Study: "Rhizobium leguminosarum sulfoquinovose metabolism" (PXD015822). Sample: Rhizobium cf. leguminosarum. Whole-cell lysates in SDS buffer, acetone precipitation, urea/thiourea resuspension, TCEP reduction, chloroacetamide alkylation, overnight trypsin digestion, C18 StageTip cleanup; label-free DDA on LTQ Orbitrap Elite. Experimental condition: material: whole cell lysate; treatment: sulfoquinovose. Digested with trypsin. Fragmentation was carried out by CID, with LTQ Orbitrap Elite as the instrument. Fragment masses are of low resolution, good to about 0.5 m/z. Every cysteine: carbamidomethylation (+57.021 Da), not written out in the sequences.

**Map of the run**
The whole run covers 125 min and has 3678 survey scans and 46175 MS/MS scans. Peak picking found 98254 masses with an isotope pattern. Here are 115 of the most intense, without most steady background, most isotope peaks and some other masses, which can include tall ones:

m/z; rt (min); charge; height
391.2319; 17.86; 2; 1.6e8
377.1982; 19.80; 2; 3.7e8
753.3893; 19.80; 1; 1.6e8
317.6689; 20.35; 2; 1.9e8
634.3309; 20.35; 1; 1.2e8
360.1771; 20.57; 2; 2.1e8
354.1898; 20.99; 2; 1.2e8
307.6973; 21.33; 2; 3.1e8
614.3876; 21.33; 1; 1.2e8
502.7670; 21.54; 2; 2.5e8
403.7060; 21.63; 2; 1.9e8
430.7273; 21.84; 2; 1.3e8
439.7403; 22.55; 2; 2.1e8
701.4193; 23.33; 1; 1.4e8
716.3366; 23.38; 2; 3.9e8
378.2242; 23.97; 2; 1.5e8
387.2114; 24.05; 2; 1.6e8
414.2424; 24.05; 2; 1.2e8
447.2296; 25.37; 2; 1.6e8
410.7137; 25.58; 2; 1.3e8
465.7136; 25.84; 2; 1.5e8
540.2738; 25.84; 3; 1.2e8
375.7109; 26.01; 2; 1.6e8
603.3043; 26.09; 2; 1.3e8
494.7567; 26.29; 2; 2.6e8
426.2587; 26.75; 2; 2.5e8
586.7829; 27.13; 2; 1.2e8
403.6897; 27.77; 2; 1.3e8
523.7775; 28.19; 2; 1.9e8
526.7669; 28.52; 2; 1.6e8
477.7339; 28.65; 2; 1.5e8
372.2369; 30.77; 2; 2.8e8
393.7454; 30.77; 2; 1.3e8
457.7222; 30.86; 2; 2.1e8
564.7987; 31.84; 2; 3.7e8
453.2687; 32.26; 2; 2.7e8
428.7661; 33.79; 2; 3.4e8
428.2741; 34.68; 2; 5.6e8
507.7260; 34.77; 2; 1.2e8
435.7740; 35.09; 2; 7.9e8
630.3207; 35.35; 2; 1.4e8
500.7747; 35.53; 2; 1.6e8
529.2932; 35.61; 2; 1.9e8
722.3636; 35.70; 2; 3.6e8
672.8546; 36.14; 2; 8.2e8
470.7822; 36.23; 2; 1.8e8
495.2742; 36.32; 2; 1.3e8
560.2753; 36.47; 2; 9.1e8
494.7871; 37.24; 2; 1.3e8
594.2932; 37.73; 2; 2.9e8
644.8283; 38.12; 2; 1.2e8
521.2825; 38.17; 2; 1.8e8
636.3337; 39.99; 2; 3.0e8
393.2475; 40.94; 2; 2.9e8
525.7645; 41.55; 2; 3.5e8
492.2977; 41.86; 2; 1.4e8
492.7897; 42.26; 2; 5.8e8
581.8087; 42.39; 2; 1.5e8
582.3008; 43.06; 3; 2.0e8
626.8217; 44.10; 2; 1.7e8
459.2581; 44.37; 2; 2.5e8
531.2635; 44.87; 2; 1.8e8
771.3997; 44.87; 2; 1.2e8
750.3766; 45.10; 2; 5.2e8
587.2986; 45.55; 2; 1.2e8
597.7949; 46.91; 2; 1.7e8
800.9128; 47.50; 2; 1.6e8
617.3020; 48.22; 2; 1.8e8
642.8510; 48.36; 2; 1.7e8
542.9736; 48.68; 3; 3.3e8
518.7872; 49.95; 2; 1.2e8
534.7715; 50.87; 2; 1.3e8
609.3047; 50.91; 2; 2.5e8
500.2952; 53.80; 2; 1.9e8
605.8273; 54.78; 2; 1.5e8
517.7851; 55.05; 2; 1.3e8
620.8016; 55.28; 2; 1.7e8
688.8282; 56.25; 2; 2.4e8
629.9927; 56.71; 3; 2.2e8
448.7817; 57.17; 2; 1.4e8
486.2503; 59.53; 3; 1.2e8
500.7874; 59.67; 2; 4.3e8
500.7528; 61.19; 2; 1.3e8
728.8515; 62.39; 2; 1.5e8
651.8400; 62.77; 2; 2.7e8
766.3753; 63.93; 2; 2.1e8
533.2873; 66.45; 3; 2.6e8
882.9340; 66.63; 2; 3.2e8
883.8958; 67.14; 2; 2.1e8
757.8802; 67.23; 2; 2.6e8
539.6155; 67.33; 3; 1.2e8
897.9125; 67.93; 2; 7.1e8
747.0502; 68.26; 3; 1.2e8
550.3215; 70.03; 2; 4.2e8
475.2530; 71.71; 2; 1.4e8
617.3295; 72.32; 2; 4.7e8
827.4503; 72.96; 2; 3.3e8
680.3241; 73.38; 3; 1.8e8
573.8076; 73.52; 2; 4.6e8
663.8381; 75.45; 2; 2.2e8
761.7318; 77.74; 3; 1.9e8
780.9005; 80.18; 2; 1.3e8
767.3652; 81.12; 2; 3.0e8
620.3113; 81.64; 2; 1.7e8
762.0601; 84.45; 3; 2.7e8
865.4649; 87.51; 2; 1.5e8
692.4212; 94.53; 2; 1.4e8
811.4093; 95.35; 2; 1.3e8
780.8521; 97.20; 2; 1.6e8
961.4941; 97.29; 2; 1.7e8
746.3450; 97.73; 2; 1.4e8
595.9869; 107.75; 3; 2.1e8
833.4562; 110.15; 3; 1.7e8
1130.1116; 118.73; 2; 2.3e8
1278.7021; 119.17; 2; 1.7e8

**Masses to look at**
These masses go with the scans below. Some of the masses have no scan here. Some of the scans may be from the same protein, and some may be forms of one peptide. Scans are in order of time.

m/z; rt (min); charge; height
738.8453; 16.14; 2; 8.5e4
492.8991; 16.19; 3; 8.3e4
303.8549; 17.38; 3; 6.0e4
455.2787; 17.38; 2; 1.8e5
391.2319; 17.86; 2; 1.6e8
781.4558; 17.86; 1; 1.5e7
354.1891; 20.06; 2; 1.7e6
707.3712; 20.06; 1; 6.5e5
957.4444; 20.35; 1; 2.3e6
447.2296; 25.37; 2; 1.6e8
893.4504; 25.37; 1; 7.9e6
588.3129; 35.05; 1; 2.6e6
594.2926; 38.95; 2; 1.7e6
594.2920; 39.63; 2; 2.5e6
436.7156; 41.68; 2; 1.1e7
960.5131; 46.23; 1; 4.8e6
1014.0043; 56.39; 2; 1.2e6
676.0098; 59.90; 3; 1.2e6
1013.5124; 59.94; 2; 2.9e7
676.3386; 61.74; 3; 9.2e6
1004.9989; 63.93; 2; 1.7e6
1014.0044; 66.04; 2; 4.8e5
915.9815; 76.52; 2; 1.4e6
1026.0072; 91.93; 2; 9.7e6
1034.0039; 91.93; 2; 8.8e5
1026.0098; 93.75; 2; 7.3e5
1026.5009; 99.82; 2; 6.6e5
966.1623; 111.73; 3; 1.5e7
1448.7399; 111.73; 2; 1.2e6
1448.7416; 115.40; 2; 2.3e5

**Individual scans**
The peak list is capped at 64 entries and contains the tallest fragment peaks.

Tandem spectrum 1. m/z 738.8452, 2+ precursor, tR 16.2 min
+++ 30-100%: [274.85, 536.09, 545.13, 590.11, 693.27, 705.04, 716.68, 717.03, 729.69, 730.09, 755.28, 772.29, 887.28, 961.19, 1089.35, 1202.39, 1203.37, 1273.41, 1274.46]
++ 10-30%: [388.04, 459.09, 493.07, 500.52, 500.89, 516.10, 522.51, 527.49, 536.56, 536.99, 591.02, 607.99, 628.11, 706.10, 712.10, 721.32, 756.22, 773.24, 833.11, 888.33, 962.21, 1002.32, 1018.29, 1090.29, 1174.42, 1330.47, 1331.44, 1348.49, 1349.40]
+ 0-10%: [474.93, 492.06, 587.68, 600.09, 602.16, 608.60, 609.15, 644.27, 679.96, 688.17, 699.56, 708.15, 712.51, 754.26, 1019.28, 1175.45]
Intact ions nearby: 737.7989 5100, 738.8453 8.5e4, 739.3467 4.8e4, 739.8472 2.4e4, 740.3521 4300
Fragment matches: 274.85 y3, 388.04 y4, 459.09 y5, 516.10 y6, 644.27 y7, 772.29 y8, 887.28 y9, 1002.32 y10, 474.93 b4, 590.11 b5, 705.04 b6, 833.11 b7, 961.19 b8, 1018.29 b9, 1089.35 b10, 545.13 b10++, 1202.39 b11, 602.16 b11++, 1273.41 b12, 1330.47 b13, 754.26 y8-H2O, 755.28 y8-NH3, 1174.42 a11, 729.69 parent-H2O++, 591.02 b5 isotope, 706.10 b6 isotope, 756.22 y8-NH3 isotope, 773.24 y8 isotope, 888.33 y9 isotope, 962.21 b8 isotope, 1019.28 b9 isotope, 1090.29 b10 isotope, 1203.37 b11 isotope, 1274.46 b12 isotope, 1331.44 b13 isotope
Match: TCGRDDQQGAIAGK
Conf.: confident
Source protein: ABC transporter substrate-binding protein (A4U53_19940, A0A179BUD8, Rhizobium leguminosarum)

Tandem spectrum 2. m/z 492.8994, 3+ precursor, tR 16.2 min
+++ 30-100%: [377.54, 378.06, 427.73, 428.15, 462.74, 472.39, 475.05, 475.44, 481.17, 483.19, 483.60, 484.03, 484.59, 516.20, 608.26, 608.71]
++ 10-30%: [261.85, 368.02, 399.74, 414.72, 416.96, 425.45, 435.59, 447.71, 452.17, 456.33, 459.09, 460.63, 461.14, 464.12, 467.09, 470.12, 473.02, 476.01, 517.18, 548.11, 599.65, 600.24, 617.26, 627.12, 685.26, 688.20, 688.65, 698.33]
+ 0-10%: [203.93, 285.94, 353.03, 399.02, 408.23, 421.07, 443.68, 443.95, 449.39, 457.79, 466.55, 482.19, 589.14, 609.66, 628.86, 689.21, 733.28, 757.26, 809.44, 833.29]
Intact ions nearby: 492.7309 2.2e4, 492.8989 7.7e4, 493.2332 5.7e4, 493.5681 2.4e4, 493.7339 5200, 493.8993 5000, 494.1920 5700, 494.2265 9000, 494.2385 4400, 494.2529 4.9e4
The same neutral mass as scan 1, at another charge and at about the same time. Recurring here: scan 1's b4, b7, y5 and y6.
Fragment matches: 203.93 y2, 459.09 y5, 516.20 y6, 608.26 y12++, 261.85 b2, 475.05 b4, 353.03 b6++, 833.29 b7, 481.17 b8++, 688.20 y13++ or b6-NH3, 517.18 y6 isotope
Match: TCGRDDQQGAIAGK
Conf.: confident
Source protein: ABC transporter substrate-binding protein (A4U53_19940, A0A179BUD8, Rhizobium leguminosarum)

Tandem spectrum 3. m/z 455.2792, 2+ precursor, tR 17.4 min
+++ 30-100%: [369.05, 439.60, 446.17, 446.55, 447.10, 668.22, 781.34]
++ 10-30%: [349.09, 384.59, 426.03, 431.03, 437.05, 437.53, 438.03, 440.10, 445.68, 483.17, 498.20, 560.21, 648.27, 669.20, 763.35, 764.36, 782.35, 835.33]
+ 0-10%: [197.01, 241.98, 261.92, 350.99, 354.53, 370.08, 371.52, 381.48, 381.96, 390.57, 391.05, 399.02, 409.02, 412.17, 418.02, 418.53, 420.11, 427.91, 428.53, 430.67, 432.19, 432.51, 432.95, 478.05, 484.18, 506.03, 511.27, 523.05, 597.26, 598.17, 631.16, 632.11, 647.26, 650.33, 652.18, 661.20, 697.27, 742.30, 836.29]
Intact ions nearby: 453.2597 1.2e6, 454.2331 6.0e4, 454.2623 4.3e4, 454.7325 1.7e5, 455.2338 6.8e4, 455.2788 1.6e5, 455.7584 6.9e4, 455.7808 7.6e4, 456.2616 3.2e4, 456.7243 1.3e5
Fragment matches: 399.02 y3, 498.20 y4, 597.26 y5, 668.22 y6, 781.34 y7, 391.05 y7++, 412.17 b4, 511.27 b5, 648.27 b6, 763.35 b7, 650.33 y6-H2O, 446.55 parent-H2O++, 669.20 y6 isotope, 782.35 y7 isotope
Match: KIAVVHDK
Conf.: confident
Source protein: ABC transporter substrate-binding protein (A4U53_19940, A0A179BUD8, Rhizobium leguminosarum)

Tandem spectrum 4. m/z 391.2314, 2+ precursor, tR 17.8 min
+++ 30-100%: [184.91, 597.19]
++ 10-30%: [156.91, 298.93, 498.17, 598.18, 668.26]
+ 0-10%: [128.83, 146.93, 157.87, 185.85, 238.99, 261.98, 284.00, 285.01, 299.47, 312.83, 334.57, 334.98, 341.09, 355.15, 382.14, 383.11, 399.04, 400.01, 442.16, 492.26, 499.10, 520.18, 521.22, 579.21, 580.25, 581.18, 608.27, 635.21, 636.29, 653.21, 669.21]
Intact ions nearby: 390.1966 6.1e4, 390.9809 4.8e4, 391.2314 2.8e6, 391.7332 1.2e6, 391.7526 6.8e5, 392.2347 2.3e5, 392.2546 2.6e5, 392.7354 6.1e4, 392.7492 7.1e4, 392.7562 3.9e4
Relative to scan 3, this peptide measures about 128.10 Da lighter. Recurring here: that scan's y3, y4, y5 and y6. Moved by the same mass: scan 3's b4 to 284.00 (b3 here), b6 to 520.18 (b5 here), b7 to 635.21 (b6 here).
Fragment matches: 146.93 y1, 261.98 y2, 399.04 y3, 498.17 y4, 597.19 y5, 298.93 y5++, 668.26 y6, 334.57 y6++, 184.91 b2, 284.00 b3, 520.18 b5, 635.21 b6, 579.21 y5-H2O, 156.91 a2, 355.15 a4, 400.01 y3 isotope, 499.10 y4 isotope, 521.22 b5 isotope, 598.18 y5 isotope, 636.29 b6 isotope, 669.21 y6 isotope
Match: IAVVHDK
Conf.: confident
Source protein: ABC transporter substrate-binding protein (A4U53_19940, A0A179BUD8, Rhizobium leguminosarum)

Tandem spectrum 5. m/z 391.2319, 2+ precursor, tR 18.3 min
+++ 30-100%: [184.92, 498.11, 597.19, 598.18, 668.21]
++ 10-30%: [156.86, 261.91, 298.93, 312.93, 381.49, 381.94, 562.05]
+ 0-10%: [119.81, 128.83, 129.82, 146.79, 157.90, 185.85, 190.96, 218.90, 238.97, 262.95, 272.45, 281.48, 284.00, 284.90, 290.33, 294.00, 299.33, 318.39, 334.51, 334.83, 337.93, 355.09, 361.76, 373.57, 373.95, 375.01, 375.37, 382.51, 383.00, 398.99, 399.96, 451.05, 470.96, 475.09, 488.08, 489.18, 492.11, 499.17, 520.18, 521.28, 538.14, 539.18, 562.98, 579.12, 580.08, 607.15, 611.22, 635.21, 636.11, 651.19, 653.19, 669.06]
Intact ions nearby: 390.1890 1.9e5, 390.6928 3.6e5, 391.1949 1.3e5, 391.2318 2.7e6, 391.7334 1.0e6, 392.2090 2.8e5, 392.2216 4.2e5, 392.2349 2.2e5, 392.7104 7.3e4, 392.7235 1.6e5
The same precursor as scan 4. The peaks in common include that scan's b6, y2, y3, y4, y5, y5++, y6 and y6++.
Fragment matches: 261.91 y2, 398.99 y3, 498.11 y4, 597.19 y5, 298.93 y5++, 668.21 y6, 334.51 y6++, 184.92 b2, 284.00 b3, 520.18 b5, 635.21 b6, 579.12 y5-H2O, 156.86 a2, 355.09 a4, 399.96 y3 isotope, 499.17 y4 isotope, 521.28 b5 isotope, 598.18 y5 isotope, 636.11 b6 isotope, 669.06 y6 isotope
Match: IAVVHDK
Conf.: confident
Source protein: ABC transporter substrate-binding protein (A4U53_19940, A0A179BUD8, Rhizobium leguminosarum)

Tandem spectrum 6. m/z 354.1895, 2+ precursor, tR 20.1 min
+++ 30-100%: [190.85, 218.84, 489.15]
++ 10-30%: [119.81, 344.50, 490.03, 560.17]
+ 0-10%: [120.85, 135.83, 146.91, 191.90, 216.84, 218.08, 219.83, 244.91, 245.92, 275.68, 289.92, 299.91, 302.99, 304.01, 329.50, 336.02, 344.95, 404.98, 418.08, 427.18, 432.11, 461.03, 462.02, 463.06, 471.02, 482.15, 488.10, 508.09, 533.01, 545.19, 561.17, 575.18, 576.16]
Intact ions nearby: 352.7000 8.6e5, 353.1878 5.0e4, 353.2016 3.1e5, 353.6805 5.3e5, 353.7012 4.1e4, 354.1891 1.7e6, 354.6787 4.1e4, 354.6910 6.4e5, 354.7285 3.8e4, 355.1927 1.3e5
Fragment matches: 302.99 y3, 418.08 y4, 489.15 y5, 244.91 y5++, 560.17 y6, 218.84 b2, 289.92 b3, 404.98 b4, 462.02 b5, 190.85 a2, 344.95 parent-H2O++, 463.06 b5 isotope, 490.03 y5 isotope
Match: FAADGVK
Conf.: confident
Source protein: ABC transporter substrate-binding protein (A4U53_19940, A0A179BUD8, Rhizobium leguminosarum)

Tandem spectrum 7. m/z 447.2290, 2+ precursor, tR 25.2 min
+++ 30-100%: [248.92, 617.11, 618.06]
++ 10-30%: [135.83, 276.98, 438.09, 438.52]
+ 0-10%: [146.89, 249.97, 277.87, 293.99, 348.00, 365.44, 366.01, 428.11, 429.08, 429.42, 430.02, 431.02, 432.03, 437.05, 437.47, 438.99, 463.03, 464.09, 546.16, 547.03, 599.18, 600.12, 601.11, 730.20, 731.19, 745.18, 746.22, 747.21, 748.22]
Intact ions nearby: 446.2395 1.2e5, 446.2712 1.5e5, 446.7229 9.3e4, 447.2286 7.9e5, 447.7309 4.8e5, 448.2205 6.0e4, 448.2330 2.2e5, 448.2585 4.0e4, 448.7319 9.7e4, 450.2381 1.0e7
Fragment matches: 293.99 y2, 431.02 y3, 546.16 y4, 617.11 y5, 730.20 y6, 276.98 b2, 348.00 b3, 463.03 b4, 747.21 b6, 599.18 y5-H2O, 248.92 a2, 438.09 parent-H2O++, 432.03 y3 isotope, 547.03 y4 isotope, 618.06 y5 isotope, 731.19 y6 isotope, 748.22 b6 isotope
Match: YLADHFK
Conf.: confident
Source protein: ABC transporter substrate-binding protein (A4U53_19940, A0A179BUD8, Rhizobium leguminosarum)

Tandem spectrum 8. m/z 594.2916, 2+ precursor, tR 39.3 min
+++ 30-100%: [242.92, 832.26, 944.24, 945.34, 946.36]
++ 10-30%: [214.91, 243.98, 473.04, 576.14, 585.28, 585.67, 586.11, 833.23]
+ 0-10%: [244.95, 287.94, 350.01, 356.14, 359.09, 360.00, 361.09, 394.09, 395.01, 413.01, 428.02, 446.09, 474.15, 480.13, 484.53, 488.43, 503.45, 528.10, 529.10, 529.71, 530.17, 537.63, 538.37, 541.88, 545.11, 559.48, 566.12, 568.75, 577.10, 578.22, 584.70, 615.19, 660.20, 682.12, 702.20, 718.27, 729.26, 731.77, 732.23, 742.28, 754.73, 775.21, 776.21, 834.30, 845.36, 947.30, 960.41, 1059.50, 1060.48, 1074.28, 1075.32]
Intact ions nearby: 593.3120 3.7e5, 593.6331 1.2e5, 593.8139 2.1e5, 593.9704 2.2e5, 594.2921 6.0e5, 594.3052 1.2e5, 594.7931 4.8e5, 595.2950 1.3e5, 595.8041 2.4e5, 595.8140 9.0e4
Fragment matches: 243.98 y2, 359.09 y3, 446.09 y4, 545.11 y5, 660.20 y6, 775.21 y7, 832.26 y8, 945.34 y9, 473.04 y9++, 1074.28 y10, 537.63 y10++, 242.92 b2, 356.14 b3, 413.01 b4, 742.28 b7, 944.24 b9, 395.01 b4-H2O, 214.91 a2, 615.19 a6, 585.28 parent-H2O++, 776.21 y7 isotope, 833.23 y8 isotope, 946.36 y9 isotope
Match: LELGDDVSDPK
Conf.: possible
Other contenders: IELGDDVSDPK, possible
Source protein: ABC transporter substrate-binding protein (A4U53_19940, A0A179BUD8, Rhizobium leguminosarum)

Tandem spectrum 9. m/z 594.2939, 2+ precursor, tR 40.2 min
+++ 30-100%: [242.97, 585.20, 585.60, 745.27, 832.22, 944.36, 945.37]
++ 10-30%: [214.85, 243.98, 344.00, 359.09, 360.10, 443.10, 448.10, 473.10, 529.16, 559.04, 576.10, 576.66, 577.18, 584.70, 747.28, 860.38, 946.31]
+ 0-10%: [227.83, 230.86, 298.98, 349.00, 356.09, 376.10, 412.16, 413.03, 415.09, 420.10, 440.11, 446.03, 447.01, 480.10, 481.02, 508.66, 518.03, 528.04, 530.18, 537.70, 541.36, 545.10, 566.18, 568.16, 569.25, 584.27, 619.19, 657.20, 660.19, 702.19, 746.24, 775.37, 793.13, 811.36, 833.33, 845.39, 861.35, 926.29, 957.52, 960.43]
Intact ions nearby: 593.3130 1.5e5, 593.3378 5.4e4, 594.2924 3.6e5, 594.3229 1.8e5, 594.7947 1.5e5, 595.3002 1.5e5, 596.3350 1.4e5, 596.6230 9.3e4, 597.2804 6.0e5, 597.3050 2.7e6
Fragment matches: 359.09 y3, 446.03 y4, 545.10 y5, 660.19 y6, 775.37 y7, 832.22 y8, 945.37 y9, 473.10 y9++, 537.70 y10++, 242.97 b2, 356.09 b3, 413.03 b4, 944.36 b9, 811.36 b8-H2O, 926.29 b9-H2O, 585.60 parent-H2O++, 833.33 y8 isotope, 946.31 y9 isotope
Match: LELGDDVSDPK
Conf.: possible
Other contenders: IELGDDVSDPK, possible
Source protein: ABC transporter substrate-binding protein (A4U53_19940, A0A179BUD8, Rhizobium leguminosarum)

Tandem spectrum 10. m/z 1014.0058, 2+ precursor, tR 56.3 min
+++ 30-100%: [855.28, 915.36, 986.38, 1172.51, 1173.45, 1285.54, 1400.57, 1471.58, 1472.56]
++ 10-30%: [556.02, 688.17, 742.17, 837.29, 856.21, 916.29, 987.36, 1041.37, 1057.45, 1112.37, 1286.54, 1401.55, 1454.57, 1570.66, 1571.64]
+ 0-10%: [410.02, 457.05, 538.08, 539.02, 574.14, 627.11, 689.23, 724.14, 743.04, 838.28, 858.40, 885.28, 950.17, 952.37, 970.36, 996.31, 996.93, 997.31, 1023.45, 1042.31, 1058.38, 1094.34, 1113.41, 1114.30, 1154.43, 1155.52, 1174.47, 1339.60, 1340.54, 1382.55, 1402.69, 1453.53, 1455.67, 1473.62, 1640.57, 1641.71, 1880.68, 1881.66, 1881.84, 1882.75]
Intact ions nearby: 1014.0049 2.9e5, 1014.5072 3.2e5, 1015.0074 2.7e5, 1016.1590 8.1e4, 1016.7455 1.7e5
Fragment matches: 574.14 y5, 688.17 y6, 858.40 y8, 915.36 y9, 986.38 y10, 1057.45 y11, 1172.51 y12, 1285.54 y13, 1400.57 y14, 1471.58 y15, 1570.66 y16, 885.28 y18++, 457.05 b5, 556.02 b6, 627.11 b7, 742.17 b8, 855.28 b9, 970.36 b10, 1041.37 b11, 1112.37 b12, 1339.60 b15, 1453.53 b16, 1880.68 b20, 1154.43 y12-H2O, 1155.52 y12-NH3, 1382.55 y14-H2O, 1454.57 y15-NH3, 538.08 b6-H2O, 539.02 b6-NH3, 724.14 b8-H2O, 837.29 b9-H2O, 952.37 b10-H2O, 1023.45 b11-H2O, 1094.34 b12-H2O, 689.23 y6 isotope, 743.04 b8 isotope, 856.21 b9 isotope, 916.29 y9 isotope, 987.36 y10 isotope, 1042.31 b11 isotope, 1058.38 y11 isotope, 1113.41 b12 isotope, 1173.45 y12 isotope, 1286.54 y13 isotope, 1401.55 y14 isotope, 1455.67 y15-NH3 isotope, 1472.56 y15 isotope, 1571.64 y16 isotope, 1881.66 b20 isotope
Match: GAEQAVADIN(deam)AAGGINGEQIK
Conf.: confident
Source protein: ABC transporter substrate-binding protein (A4U53_19940, A0A179BUD8, Rhizobium leguminosarum)

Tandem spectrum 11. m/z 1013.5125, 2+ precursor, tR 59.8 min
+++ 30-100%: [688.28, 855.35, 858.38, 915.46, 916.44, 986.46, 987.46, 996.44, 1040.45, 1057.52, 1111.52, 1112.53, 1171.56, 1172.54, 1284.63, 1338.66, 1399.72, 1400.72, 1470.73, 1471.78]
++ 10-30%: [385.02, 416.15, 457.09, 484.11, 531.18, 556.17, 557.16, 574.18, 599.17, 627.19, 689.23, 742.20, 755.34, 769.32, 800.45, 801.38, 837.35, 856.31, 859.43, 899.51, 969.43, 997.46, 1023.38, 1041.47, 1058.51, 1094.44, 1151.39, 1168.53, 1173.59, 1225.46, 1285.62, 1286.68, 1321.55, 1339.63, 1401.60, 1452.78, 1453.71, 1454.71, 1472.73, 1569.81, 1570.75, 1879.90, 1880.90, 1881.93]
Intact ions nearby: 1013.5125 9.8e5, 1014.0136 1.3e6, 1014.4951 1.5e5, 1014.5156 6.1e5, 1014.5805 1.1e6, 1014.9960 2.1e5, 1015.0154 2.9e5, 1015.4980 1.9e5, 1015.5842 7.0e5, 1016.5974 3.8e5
Relative to scan 10, this peptide measures about 0.99 Da lighter. Recurring here: that scan's b8, b9, y5, y6, y8, y9, y10 and y11.
Fragment matches: 574.18 y5, 688.28 y6, 801.38 y7, 858.38 y8, 915.46 y9, 986.46 y10, 1057.52 y11, 1171.56 y12, 1284.63 y13, 1399.72 y14, 1470.73 y15, 1569.81 y16, 457.09 b5, 556.17 b6, 627.19 b7, 742.20 b8, 855.35 b9, 969.43 b10, 1040.45 b11, 1111.52 b12, 1168.53 b13, 1225.46 b14, 1338.66 b15, 1879.90 b20, 1453.71 y15-NH3, 1880.90 y19-NH3, 837.35 b9-H2O, 1023.38 b11-NH3, 1094.44 b12-NH3, 1151.39 b13-NH3, 1321.55 b15-NH3, 1452.78 b16 or y15-H2O, 689.23 y6 isotope, 856.31 b9 isotope, 859.43 y8 isotope, 916.44 y9 isotope, 987.46 y10 isotope, 1041.47 b11 isotope, 1058.51 y11 isotope, 1112.53 b12 isotope, 1172.54 y12 isotope, 1285.62 y13 isotope, 1339.63 b15 isotope, 1400.72 y14 isotope, 1454.71 y15-NH3 isotope, 1471.78 y15 isotope, 1570.75 y16 isotope, 1881.93 y19-NH3 isotope
Match: GAEQAVADINAAGGINGEQIK
Conf.: confident
Source protein: ABC transporter substrate-binding protein (A4U53_19940, A0A179BUD8, Rhizobium leguminosarum)

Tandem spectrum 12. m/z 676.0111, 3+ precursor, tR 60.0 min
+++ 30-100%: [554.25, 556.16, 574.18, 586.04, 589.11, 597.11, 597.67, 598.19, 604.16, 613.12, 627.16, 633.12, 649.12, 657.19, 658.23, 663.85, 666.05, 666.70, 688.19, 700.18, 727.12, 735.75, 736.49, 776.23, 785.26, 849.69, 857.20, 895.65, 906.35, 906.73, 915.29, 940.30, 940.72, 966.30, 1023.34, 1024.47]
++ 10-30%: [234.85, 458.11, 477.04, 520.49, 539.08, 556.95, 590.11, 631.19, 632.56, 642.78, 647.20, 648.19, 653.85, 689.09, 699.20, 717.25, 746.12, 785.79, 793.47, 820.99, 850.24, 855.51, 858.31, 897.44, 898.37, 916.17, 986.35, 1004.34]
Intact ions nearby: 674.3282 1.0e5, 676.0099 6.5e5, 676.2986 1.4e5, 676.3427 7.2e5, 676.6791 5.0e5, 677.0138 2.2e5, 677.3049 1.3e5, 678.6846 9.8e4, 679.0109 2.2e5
Same neutral mass as scan 11, at another charge and at about the same time. Shared peaks include that scan's b7, y5, y6, y9 and y10.
Fragment matches: 574.18 y5, 688.19 y6, 915.29 y9, 458.11 y9++, 986.35 y10, 586.04 y12++, 642.78 y13++, 700.18 y14++, 735.75 y15++, 785.26 y16++, 820.99 y17++, 627.16 b7, 613.12 b14++, 727.12 b16++, 940.72 b20++, 897.44 y9-H2O, 898.37 y9-NH3, 539.08 b6-NH3, 520.49 b11++ or y11-H2O++, 556.16 b6 or b12++, 689.09 y6 isotope, 916.17 y9 isotope
Match: GAEQAVADINAAGGINGEQIK
Conf.: confident
Source protein: ABC transporter substrate-binding protein (A4U53_19940, A0A179BUD8, Rhizobium leguminosarum)

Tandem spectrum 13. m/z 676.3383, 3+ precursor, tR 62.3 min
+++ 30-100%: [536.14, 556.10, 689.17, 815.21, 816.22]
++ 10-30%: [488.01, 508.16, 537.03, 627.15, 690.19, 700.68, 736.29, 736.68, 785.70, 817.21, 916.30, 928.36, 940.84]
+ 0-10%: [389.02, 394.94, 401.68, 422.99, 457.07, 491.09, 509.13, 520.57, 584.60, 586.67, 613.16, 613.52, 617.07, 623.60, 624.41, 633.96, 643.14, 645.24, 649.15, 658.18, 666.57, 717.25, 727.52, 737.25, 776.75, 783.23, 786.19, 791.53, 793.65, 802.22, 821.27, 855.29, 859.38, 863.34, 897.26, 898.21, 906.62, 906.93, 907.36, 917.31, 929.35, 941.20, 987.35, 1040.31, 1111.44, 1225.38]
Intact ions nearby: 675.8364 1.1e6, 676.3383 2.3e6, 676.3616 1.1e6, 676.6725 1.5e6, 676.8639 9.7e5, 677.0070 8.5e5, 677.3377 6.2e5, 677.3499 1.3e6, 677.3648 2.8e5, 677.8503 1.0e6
The same neutral mass as scan 10, at another charge, but 6 min later. A modification may sit on another residue here, which would move the fragments between the two sites. Shared peaks include scan 10's b5, b7 and b9.
Fragment matches: 689.17 y6, 802.22 y7, 401.68 y7++, 859.38 y8, 916.30 y9, 987.35 y10, 586.67 y12++, 643.14 y13++, 700.68 y14++, 736.29 y15++, 785.70 y16++, 821.27 y17++, 457.07 b5, 627.15 b7, 855.29 b9, 1040.31 b11, 1111.44 b12, 584.60 b13++, 1225.38 b14, 613.16 b14++, 556.10 b6 or b12++, 940.84 b20++ or y19-H2O++, 690.19 y6 isotope, 917.31 y9 isotope
Match: GAEQAVADINAAGGIN(deam)GEQIK
Conf.: probable
Source protein: ABC transporter substrate-binding protein (A4U53_19940, A0A179BUD8, Rhizobium leguminosarum)

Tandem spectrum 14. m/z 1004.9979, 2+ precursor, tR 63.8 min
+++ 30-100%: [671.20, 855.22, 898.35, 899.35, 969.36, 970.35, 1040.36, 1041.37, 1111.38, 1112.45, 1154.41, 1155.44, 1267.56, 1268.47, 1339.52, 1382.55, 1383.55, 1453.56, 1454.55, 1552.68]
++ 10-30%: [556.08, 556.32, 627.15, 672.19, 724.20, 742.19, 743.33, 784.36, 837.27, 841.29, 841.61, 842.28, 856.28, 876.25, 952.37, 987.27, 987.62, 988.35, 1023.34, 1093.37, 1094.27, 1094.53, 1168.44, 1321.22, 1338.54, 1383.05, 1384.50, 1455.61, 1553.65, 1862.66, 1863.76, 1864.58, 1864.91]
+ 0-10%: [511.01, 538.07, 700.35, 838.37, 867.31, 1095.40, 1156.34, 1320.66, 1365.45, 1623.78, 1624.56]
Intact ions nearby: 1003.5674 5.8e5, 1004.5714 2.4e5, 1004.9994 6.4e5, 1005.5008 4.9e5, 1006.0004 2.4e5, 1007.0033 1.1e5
Relative to scan 11, the neutral mass is about 17.03 Da lighter. Shared peaks include that scan's b6, b7, b8, b9, b12, b13 and b15. Moved by the same mass: that scan's b20 to 1862.66, y6 to 671.20, y7 to 784.36, y8 to 841.29, y9 to 898.35.
Fragment matches: 671.20 y6, 784.36 y7, 841.29 y8, 898.35 y9, 969.36 y10, 1040.36 y11, 1154.41 y12, 1267.56 y13, 1382.55 y14, 1453.56 y15, 1552.68 y16, 1623.78 y17, 876.25 y18++, 556.08 b6, 627.15 b7, 742.19 b8, 855.22 b9, 1111.38 b12, 1168.44 b13, 1338.54 b15, 1862.66 b20, 1365.45 y14-NH3, 867.31 y18-H2O++, 538.07 b6-H2O, 724.20 b8-H2O, 837.27 b9-H2O, 1093.37 b12-H2O, 1320.66 b15-H2O, 952.37 y10-NH3 or b10-NH3, 1023.34 b11-NH3 or y11-NH3, 672.19 y6 isotope, 838.37 b9-H2O isotope, 856.28 b9 isotope, 899.35 y9 isotope, 970.35 y10 isotope, 1041.37 y11 isotope, 1094.27 b12-H2O isotope, 1112.45 b12 isotope, 1155.44 y12 isotope, 1268.47 y13 isotope, 1454.55 y15 isotope, 1553.65 y16 isotope
Match: GAEQAVADINAAGGIN(-nh3)GEQIK
Conf.: likely
Other contenders: GAEQAVADINAAGGINGEQ(-nh3)IK, unlikely
Source protein: ABC transporter substrate-binding protein (A4U53_19940, A0A179BUD8, Rhizobium leguminosarum), if the peptide is right

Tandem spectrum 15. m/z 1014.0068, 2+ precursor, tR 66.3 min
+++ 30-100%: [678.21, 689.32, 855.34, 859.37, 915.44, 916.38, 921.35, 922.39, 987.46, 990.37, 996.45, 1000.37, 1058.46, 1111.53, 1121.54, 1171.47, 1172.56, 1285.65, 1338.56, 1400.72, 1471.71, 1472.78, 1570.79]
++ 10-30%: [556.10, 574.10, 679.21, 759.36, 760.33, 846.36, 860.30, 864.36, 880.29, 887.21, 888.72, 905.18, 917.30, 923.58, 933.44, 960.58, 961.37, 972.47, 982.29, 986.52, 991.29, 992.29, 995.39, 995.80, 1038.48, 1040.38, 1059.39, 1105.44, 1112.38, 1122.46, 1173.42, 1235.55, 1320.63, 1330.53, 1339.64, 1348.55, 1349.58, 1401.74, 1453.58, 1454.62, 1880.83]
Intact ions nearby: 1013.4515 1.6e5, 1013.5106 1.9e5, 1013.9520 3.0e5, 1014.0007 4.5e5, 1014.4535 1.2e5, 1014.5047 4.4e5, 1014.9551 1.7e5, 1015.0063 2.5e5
The same precursor as scan 10, but 10 min later. A modification may sit on another residue here, which would move the fragments between the two sites. Recurring here: scan 10's b9, b16, b20, y12, y13, y14, y15 and y16.
Fragment matches: 689.32 y6, 859.37 y8, 916.38 y9, 987.46 y10, 1058.46 y11, 1172.56 y12, 1285.65 y13, 1400.72 y14, 1471.71 y15, 1570.79 y16, 556.10 b6, 855.34 b9, 1040.38 b11, 1111.53 b12, 1338.56 b15, 1453.58 b16, 1880.83 b20, 1320.63 b15-H2O, 860.30 y8 isotope, 917.30 y9 isotope, 1059.39 y11 isotope, 1112.38 b12 isotope, 1173.42 y12 isotope, 1339.64 b15 isotope, 1401.74 y14 isotope, 1454.62 b16 isotope, 1472.78 y15 isotope
Match: GAEQAVADINAAGGIN(deam)GEQIK
Conf.: probable
Source protein: ABC transporter substrate-binding protein (A4U53_19940, A0A179BUD8, Rhizobium leguminosarum)

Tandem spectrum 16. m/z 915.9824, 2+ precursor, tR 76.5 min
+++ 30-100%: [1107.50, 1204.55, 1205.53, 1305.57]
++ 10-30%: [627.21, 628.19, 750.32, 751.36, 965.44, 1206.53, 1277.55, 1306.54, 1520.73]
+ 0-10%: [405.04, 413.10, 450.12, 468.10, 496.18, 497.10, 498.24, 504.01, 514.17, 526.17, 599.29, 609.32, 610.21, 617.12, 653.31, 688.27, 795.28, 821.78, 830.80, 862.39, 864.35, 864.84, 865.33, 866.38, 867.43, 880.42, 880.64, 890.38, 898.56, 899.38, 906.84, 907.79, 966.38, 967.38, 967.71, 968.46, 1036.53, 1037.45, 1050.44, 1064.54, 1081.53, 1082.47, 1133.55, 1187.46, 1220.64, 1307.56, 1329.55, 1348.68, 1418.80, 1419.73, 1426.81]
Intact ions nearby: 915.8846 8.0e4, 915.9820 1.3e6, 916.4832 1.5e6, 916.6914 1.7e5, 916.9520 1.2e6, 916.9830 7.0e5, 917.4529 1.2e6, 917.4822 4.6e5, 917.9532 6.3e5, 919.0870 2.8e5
Fragment matches: 405.04 y3, 653.31 y5, 750.32 y6, 864.35 y7, 965.44 y8, 1036.53 y9, 1107.50 y10, 1204.55 y11, 1305.57 y12, 1418.80 y13, 413.10 b4, 526.17 b5, 627.21 b6, 795.28 b8, 866.38 b9, 1081.53 b11, 1426.81 b14, 1187.46 y11-NH3, 609.32 b6-H2O, 1064.54 b11-NH3, 498.24 a5, 599.29 a6, 906.84 parent-H2O++, 610.21 b6-H2O isotope, 628.19 b6 isotope, 751.36 y6 isotope, 867.43 b9 isotope, 966.38 y8 isotope, 1037.45 y9 isotope, 1082.47 b11 isotope, 1205.53 y11 isotope, 1306.54 y12 isotope
Match: GILEITPAATNPTFTER
Conf.: confident
Source protein: ABC transporter substrate-binding protein (A4U53_19940, A0A179BUD8, Rhizobium leguminosarum)

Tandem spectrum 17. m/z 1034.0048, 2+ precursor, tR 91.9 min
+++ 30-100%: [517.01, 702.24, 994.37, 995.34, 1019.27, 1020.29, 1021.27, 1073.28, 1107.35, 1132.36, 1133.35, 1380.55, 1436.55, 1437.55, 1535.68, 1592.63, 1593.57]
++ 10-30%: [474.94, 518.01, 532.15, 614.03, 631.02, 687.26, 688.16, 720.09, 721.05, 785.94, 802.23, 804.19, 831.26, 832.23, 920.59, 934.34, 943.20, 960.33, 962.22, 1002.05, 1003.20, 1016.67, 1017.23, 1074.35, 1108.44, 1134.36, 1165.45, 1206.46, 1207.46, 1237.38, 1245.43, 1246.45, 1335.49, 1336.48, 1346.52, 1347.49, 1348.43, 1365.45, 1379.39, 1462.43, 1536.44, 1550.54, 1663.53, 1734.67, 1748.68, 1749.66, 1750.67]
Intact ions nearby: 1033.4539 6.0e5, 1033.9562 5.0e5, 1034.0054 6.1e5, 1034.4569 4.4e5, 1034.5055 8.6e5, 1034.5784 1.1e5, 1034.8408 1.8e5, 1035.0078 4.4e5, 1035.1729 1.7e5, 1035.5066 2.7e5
Fragment matches: 702.24 y7, 831.26 y8, 994.37 y9, 1107.35 y10, 1206.46 y11, 1335.49 y12, 1436.55 y13, 1535.68 y14, 1592.63 y15, 1734.67 y17, 474.94 b5, 631.02 b7, 960.33 b10, 1073.28 b11, 1365.45 b13, 1748.68 b17, 614.03 b7-NH3, 943.20 b10-NH3, 1348.43 b13-NH3, 532.15 y5 or b6, 832.23 y8 isotope, 995.34 y9 isotope, 1074.35 b11 isotope, 1108.44 y10 isotope, 1207.46 y11 isotope, 1336.48 y12 isotope, 1437.55 y13 isotope, 1593.57 y15 isotope, 1749.66 b17 isotope
Match: SMNAAGVTEVIYEGINVGDK
Conf.: possible
Other contenders: AM(ox)NAAGVTEVIYEGINVGDK, possible
Source protein: a variant or close relative of ABC transporter substrate-binding protein (A4U53_19940, A0A179BUD8, Rhizobium leguminosarum), if the peptide is right

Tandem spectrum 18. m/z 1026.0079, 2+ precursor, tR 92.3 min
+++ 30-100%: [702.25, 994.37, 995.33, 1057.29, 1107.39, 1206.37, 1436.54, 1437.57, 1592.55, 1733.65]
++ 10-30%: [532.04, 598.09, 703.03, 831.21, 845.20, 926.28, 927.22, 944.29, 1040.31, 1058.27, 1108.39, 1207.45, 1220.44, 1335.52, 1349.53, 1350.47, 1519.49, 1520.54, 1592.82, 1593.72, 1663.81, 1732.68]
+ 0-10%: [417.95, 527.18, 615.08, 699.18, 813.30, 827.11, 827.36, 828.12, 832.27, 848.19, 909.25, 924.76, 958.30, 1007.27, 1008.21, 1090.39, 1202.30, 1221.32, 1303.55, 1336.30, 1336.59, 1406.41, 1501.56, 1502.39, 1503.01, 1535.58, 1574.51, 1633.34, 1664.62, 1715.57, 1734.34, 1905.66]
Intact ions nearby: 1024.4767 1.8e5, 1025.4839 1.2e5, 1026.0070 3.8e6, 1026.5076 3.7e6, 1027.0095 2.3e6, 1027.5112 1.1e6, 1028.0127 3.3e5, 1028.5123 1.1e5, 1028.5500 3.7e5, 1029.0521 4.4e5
Fragment matches: 417.95 y4, 532.04 y5, 702.25 y7, 831.21 y8, 994.37 y9, 1107.39 y10, 1206.37 y11, 1335.52 y12, 1436.54 y13, 1535.58 y14, 1592.55 y15, 1663.81 y16, 924.76 y18++, 615.08 b7, 845.20 b9, 944.29 b10, 1057.29 b11, 1220.44 b12, 1349.53 b13, 1406.41 b14, 1519.49 b15, 1732.68 b17, 813.30 y8-H2O, 1090.39 y10-NH3, 1574.51 y15-H2O, 598.09 b7-NH3, 699.18 b8-NH3, 827.11 b9-H2O, 828.12 b9-NH3, 926.28 b10-H2O, 1040.31 b11-NH3, 1202.30 b12-H2O, 1501.56 b15-H2O, 1715.57 b17-NH3, 995.33 y9 isotope, 1058.27 b11 isotope, 1108.39 y10 isotope, 1207.45 y11 isotope, 1221.32 b12 isotope, 1350.47 b13 isotope, 1437.57 y13 isotope, 1502.39 b15-H2O isotope, 1520.54 b15 isotope, 1664.62 y16 isotope
Match: AMNAAGVTEVIYEGINVGDK
Conf.: confident
Source protein: ABC transporter substrate-binding protein (A4U53_19940, A0A179BUD8, Rhizobium leguminosarum)

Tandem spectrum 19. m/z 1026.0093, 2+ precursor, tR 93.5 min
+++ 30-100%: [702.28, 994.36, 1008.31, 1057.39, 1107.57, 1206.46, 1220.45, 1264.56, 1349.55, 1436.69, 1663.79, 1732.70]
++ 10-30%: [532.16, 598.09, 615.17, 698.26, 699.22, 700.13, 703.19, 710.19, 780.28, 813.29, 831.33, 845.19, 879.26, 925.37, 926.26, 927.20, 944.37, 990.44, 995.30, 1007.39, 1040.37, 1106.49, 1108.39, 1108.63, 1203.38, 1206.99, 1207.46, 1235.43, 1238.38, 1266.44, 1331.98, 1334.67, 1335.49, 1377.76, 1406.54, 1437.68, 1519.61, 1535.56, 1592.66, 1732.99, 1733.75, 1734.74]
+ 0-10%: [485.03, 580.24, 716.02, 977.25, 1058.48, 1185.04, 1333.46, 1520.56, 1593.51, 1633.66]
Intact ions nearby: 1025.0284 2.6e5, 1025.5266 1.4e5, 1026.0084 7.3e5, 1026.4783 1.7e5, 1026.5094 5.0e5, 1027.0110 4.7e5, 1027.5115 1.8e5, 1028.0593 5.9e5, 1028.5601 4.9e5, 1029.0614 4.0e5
The same precursor as scan 18. Shared peaks include that scan's y9, y10, y11, y12, y13, y14, y15 and y16.
Fragment matches: 532.16 y5, 702.28 y7, 831.33 y8, 994.36 y9, 1107.57 y10, 1206.46 y11, 1335.49 y12, 1436.69 y13, 1535.56 y14, 1592.66 y15, 1663.79 y16, 1734.74 y17, 990.44 y19++, 615.17 b7, 845.19 b9, 944.37 b10, 1057.39 b11, 1220.45 b12, 1349.55 b13, 1406.54 b14, 1519.61 b15, 1633.66 b16, 1732.70 b17, 813.29 y8-H2O, 598.09 b7-NH3, 698.26 b8-H2O, 1040.37 b11-NH3, 1203.38 b12-NH3, 703.19 y7 isotope, 995.30 y9 isotope, 1058.48 b11 isotope, 1108.39 y10 isotope, 1437.68 y13 isotope, 1520.56 b15 isotope, 1593.51 y15 isotope
Match: AMNAAGVTEVIYEGINVGDK
Conf.: confident
Source protein: ABC transporter substrate-binding protein (A4U53_19940, A0A179BUD8, Rhizobium leguminosarum)

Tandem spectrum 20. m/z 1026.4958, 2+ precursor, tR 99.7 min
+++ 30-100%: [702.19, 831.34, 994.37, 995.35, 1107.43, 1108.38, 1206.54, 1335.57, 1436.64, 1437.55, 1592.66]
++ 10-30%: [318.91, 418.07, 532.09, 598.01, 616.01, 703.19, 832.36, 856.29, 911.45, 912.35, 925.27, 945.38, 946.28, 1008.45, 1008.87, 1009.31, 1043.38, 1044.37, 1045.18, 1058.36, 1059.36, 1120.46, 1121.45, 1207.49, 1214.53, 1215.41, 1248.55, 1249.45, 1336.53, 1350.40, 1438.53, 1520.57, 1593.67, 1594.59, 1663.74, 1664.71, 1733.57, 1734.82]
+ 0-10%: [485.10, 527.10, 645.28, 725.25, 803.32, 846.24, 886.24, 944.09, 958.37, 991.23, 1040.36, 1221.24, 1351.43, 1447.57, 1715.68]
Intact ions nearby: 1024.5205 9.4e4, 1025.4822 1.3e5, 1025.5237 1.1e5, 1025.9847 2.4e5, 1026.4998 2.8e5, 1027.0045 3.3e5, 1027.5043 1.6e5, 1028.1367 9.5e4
Relative to scan 19, the neutral mass is about 0.97 Da heavier. Recurring here: that scan's y9, y10, y11, y12, y13, y15, y16 and y17.
Fragment matches: 318.91 y3, 418.07 y4, 532.09 y5, 645.28 y6, 702.19 y7, 831.34 y8, 994.37 y9, 1107.43 y10, 1206.54 y11, 1335.57 y12, 1436.64 y13, 1592.66 y15, 1663.74 y16, 1734.82 y17, 925.27 y18++, 616.01 b7, 846.24 b9, 945.38 b10, 1058.36 b11, 1350.40 b13, 1520.57 b15, 1040.36 b11-H2O, 1715.68 b17-H2O, 703.19 y7 isotope, 946.28 b10 isotope, 995.35 y9 isotope, 1059.36 b11 isotope, 1108.38 y10 isotope, 1207.49 y11 isotope, 1336.53 y12 isotope, 1351.43 b13 isotope, 1437.55 y13 isotope, 1593.67 y15 isotope
Match: AMN(deam)AAGVTEVIYEGINVGDK
Conf.: probable
Source protein: ABC transporter substrate-binding protein (A4U53_19940, A0A179BUD8, Rhizobium leguminosarum)

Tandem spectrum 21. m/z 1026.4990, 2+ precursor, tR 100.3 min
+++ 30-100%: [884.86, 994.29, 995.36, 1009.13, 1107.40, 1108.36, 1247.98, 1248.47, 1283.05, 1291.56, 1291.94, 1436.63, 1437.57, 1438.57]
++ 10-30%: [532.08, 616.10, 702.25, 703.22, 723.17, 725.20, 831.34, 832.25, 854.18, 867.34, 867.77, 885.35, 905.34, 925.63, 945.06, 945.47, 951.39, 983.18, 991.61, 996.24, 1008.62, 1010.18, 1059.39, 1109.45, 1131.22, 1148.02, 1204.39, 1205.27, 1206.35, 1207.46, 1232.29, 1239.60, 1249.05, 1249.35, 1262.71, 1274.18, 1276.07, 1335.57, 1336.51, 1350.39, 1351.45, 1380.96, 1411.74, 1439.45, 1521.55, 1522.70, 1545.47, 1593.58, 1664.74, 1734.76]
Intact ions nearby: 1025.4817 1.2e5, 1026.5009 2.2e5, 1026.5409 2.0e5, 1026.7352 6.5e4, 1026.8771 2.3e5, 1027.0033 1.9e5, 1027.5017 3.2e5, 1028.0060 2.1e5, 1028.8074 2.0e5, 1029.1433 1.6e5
Same precursor as scan 20. Recurring here: scan 20's y7, y8, y9, y10, y12, y13, y17 and y18++.
Fragment matches: 532.08 y5, 702.25 y7, 831.34 y8, 994.29 y9, 1107.40 y10, 1335.57 y12, 1436.63 y13, 1734.76 y17, 925.63 y18++, 616.10 b7, 945.47 b10, 1350.39 b13, 1204.39 b12-NH3, 832.25 y8 isotope, 1205.27 b12-NH3 isotope, 1336.51 y12 isotope, 1351.45 b13 isotope
Match: AMN(deam)AAGVTEVIYEGINVGDK
Conf.: probable
Source protein: ABC transporter substrate-binding protein (A4U53_19940, A0A179BUD8, Rhizobium leguminosarum)

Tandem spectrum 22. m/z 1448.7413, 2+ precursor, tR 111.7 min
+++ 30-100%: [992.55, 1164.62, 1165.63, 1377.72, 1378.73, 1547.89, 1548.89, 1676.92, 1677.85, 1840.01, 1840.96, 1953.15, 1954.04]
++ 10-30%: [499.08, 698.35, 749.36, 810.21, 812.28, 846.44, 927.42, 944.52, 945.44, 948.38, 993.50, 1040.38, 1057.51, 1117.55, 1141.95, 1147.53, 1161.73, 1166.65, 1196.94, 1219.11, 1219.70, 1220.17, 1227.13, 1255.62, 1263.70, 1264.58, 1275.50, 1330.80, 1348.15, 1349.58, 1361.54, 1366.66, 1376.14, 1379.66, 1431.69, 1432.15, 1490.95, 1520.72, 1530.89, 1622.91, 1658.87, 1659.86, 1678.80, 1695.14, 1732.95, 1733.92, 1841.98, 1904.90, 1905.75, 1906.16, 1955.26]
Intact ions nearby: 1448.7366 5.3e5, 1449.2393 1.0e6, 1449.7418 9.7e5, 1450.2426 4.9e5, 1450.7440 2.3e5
Against scan 19, this peptide measures about 845.46 Da heavier. Shared peaks include that scan's b10, b11, b13 and b17. Moved by the same mass: scan 19's y5 to 1377.72 (y13 here), y7 to 1547.89 (y15 here), y8 to 1676.92 (y16 here), y9 to 1840.01 (y17 here), y10 to 1953.15 (y18 here).
Fragment matches: 749.36 y7, 992.55 y9, 1164.62 y11, 1263.70 y12, 1377.72 y13, 1490.95 y14, 1547.89 y15, 1676.92 y16, 1840.01 y17, 1953.15 y18, 1219.70 y23++, 944.52 b10, 1057.51 b11, 1349.58 b13, 1732.95 b17, 1904.90 b19, 1227.13 b24++, 846.44 y8-H2O, 1147.53 y11-NH3, 1530.89 y15-NH3, 1658.87 y16-H2O, 499.08 b6-NH3, 698.35 b8-H2O, 927.42 b10-NH3, 1040.38 b11-NH3, 945.44 b10 isotope, 993.50 y9 isotope, 1165.63 y11 isotope, 1264.58 y12 isotope, 1548.89 y15 isotope, 1659.86 y16-H2O isotope, 1677.85 y16 isotope, 1733.92 b17 isotope, 1840.96 y17 isotope, 1905.75 b19 isotope, 1954.04 y18 isotope
Match: AMNAAGVTEVIYEGINVGDKDFSALIAK
Conf.: confident
Source protein: ABC transporter substrate-binding protein (A4U53_19940, A0A179BUD8, Rhizobium leguminosarum)

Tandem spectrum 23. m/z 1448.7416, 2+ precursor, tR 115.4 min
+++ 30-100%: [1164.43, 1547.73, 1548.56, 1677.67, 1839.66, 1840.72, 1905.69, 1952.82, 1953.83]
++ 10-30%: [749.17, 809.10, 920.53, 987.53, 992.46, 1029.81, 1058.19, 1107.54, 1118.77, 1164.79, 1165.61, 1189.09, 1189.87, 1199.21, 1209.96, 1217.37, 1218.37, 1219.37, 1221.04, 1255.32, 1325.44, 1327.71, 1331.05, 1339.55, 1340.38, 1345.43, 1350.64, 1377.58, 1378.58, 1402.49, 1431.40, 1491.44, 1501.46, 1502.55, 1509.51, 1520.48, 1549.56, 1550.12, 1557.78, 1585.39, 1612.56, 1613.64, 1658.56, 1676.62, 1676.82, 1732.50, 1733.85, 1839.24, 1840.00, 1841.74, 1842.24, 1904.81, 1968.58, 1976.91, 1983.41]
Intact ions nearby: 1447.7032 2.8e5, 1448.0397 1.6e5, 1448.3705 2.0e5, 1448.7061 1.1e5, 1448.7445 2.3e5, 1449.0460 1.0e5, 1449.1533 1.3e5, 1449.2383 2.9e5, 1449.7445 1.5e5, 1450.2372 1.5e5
The same precursor as scan 22, but 4 min later. The peaks in common include that scan's y7, y9, y11, y13, y15, y16, y17 and y18.
Fragment matches: 749.17 y7, 992.46 y9, 1107.54 y10, 1164.43 y11, 1377.58 y13, 1547.73 y15, 1676.62 y16, 1839.66 y17, 920.53 y17++, 1952.82 y18, 1255.32 y24++, 1732.50 b17, 1904.81 b19, 1501.46 b15-H2O, 1548.56 y15 isotope, 1953.83 y18 isotope
Match: AMNAAGVTEVIYEGINVGDKDFSALIAK
Conf.: probable
Source protein: ABC transporter substrate-binding protein (A4U53_19940, A0A179BUD8, Rhizobium leguminosarum)

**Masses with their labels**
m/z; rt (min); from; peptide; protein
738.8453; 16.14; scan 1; TCGRDDQQGAIAGK; ABC transporter substrate-binding protein (A0A179BUD8)
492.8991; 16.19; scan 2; TCGRDDQQGAIAGK; ABC transporter substrate-binding protein (A0A179BUD8)
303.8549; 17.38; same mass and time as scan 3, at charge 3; KIAVVHDK; ABC transporter substrate-binding protein (A0A179BUD8)
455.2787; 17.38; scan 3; KIAVVHDK; ABC transporter substrate-binding protein (A0A179BUD8)
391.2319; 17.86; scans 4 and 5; IAVVHDK; ABC transporter substrate-binding protein (A0A179BUD8)
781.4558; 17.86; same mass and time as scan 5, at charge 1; IAVVHDK; ABC transporter substrate-binding protein (A0A179BUD8)
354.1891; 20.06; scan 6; FAADGVK; ABC transporter substrate-binding protein (A0A179BUD8)
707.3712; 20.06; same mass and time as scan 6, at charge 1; FAADGVK; ABC transporter substrate-binding protein (A0A179BUD8)
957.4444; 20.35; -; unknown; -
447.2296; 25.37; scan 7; YLADHFK; ABC transporter substrate-binding protein (A0A179BUD8)
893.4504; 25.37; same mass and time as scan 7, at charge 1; YLADHFK; ABC transporter substrate-binding protein (A0A179BUD8)
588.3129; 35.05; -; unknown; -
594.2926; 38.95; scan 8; LELGDDVSDPK (I or L uncertain); ABC transporter substrate-binding protein (A0A179BUD8)
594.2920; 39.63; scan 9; LELGDDVSDPK (I or L uncertain); ABC transporter substrate-binding protein (A0A179BUD8)
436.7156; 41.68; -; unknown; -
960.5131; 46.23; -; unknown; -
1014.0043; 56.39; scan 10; GAEQAVADIN(deam)AAGGINGEQIK; ABC transporter substrate-binding protein (A0A179BUD8)
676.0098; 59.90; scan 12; GAEQAVADINAAGGINGEQIK; ABC transporter substrate-binding protein (A0A179BUD8)
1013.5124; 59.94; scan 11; GAEQAVADINAAGGINGEQIK; ABC transporter substrate-binding protein (A0A179BUD8)
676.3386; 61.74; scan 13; GAEQAVADINAAGGIN(deam)GEQIK; ABC transporter substrate-binding protein (A0A179BUD8)
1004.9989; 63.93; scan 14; GAEQAVADINAAGGIN(-nh3)GEQIK (uncertain); ABC transporter substrate-binding protein (A0A179BUD8), if the peptide is right
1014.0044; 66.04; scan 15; GAEQAVADINAAGGIN(deam)GEQIK; ABC transporter substrate-binding protein (A0A179BUD8)
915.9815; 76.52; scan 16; GILEITPAATNPTFTER; ABC transporter substrate-binding protein (A0A179BUD8)
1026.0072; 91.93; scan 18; AMNAAGVTEVIYEGINVGDK; ABC transporter substrate-binding protein (A0A179BUD8)
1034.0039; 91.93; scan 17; SMNAAGVTEVIYEGINVGDK (uncertain); a variant or close relative of ABC transporter substrate-binding protein (A0A179BUD8), if the peptide is right
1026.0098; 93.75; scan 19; AMNAAGVTEVIYEGINVGDK; ABC transporter substrate-binding protein (A0A179BUD8)
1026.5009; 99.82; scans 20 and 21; AMN(deam)AAGVTEVIYEGINVGDK; ABC transporter substrate-binding protein (A0A179BUD8)
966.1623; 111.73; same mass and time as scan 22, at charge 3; AMNAAGVTEVIYEGINVGDKDFSALIAK; ABC transporter substrate-binding protein (A0A179BUD8)
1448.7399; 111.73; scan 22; AMNAAGVTEVIYEGINVGDKDFSALIAK; ABC transporter substrate-binding protein (A0A179BUD8)
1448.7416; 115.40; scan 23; AMNAAGVTEVIYEGINVGDKDFSALIAK; ABC transporter substrate-binding protein (A0A179BUD8)

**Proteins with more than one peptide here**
- Scans 1, 2, 3, 4, 5, 6, 7, 8, 9, 10, 11, 12, 13, 15, 16, 18, 19, 20, 21, 22 and 23: 10 peptides of ABC transporter substrate-binding protein (A4U53_19940, A0A179BUD8, Rhizobium leguminosarum). These scans cover residues 47-78, 87-93, 115-131, 139-159, 162-169 and 183-210 of its 373 residues. Scans 14 and 17 may belong here too.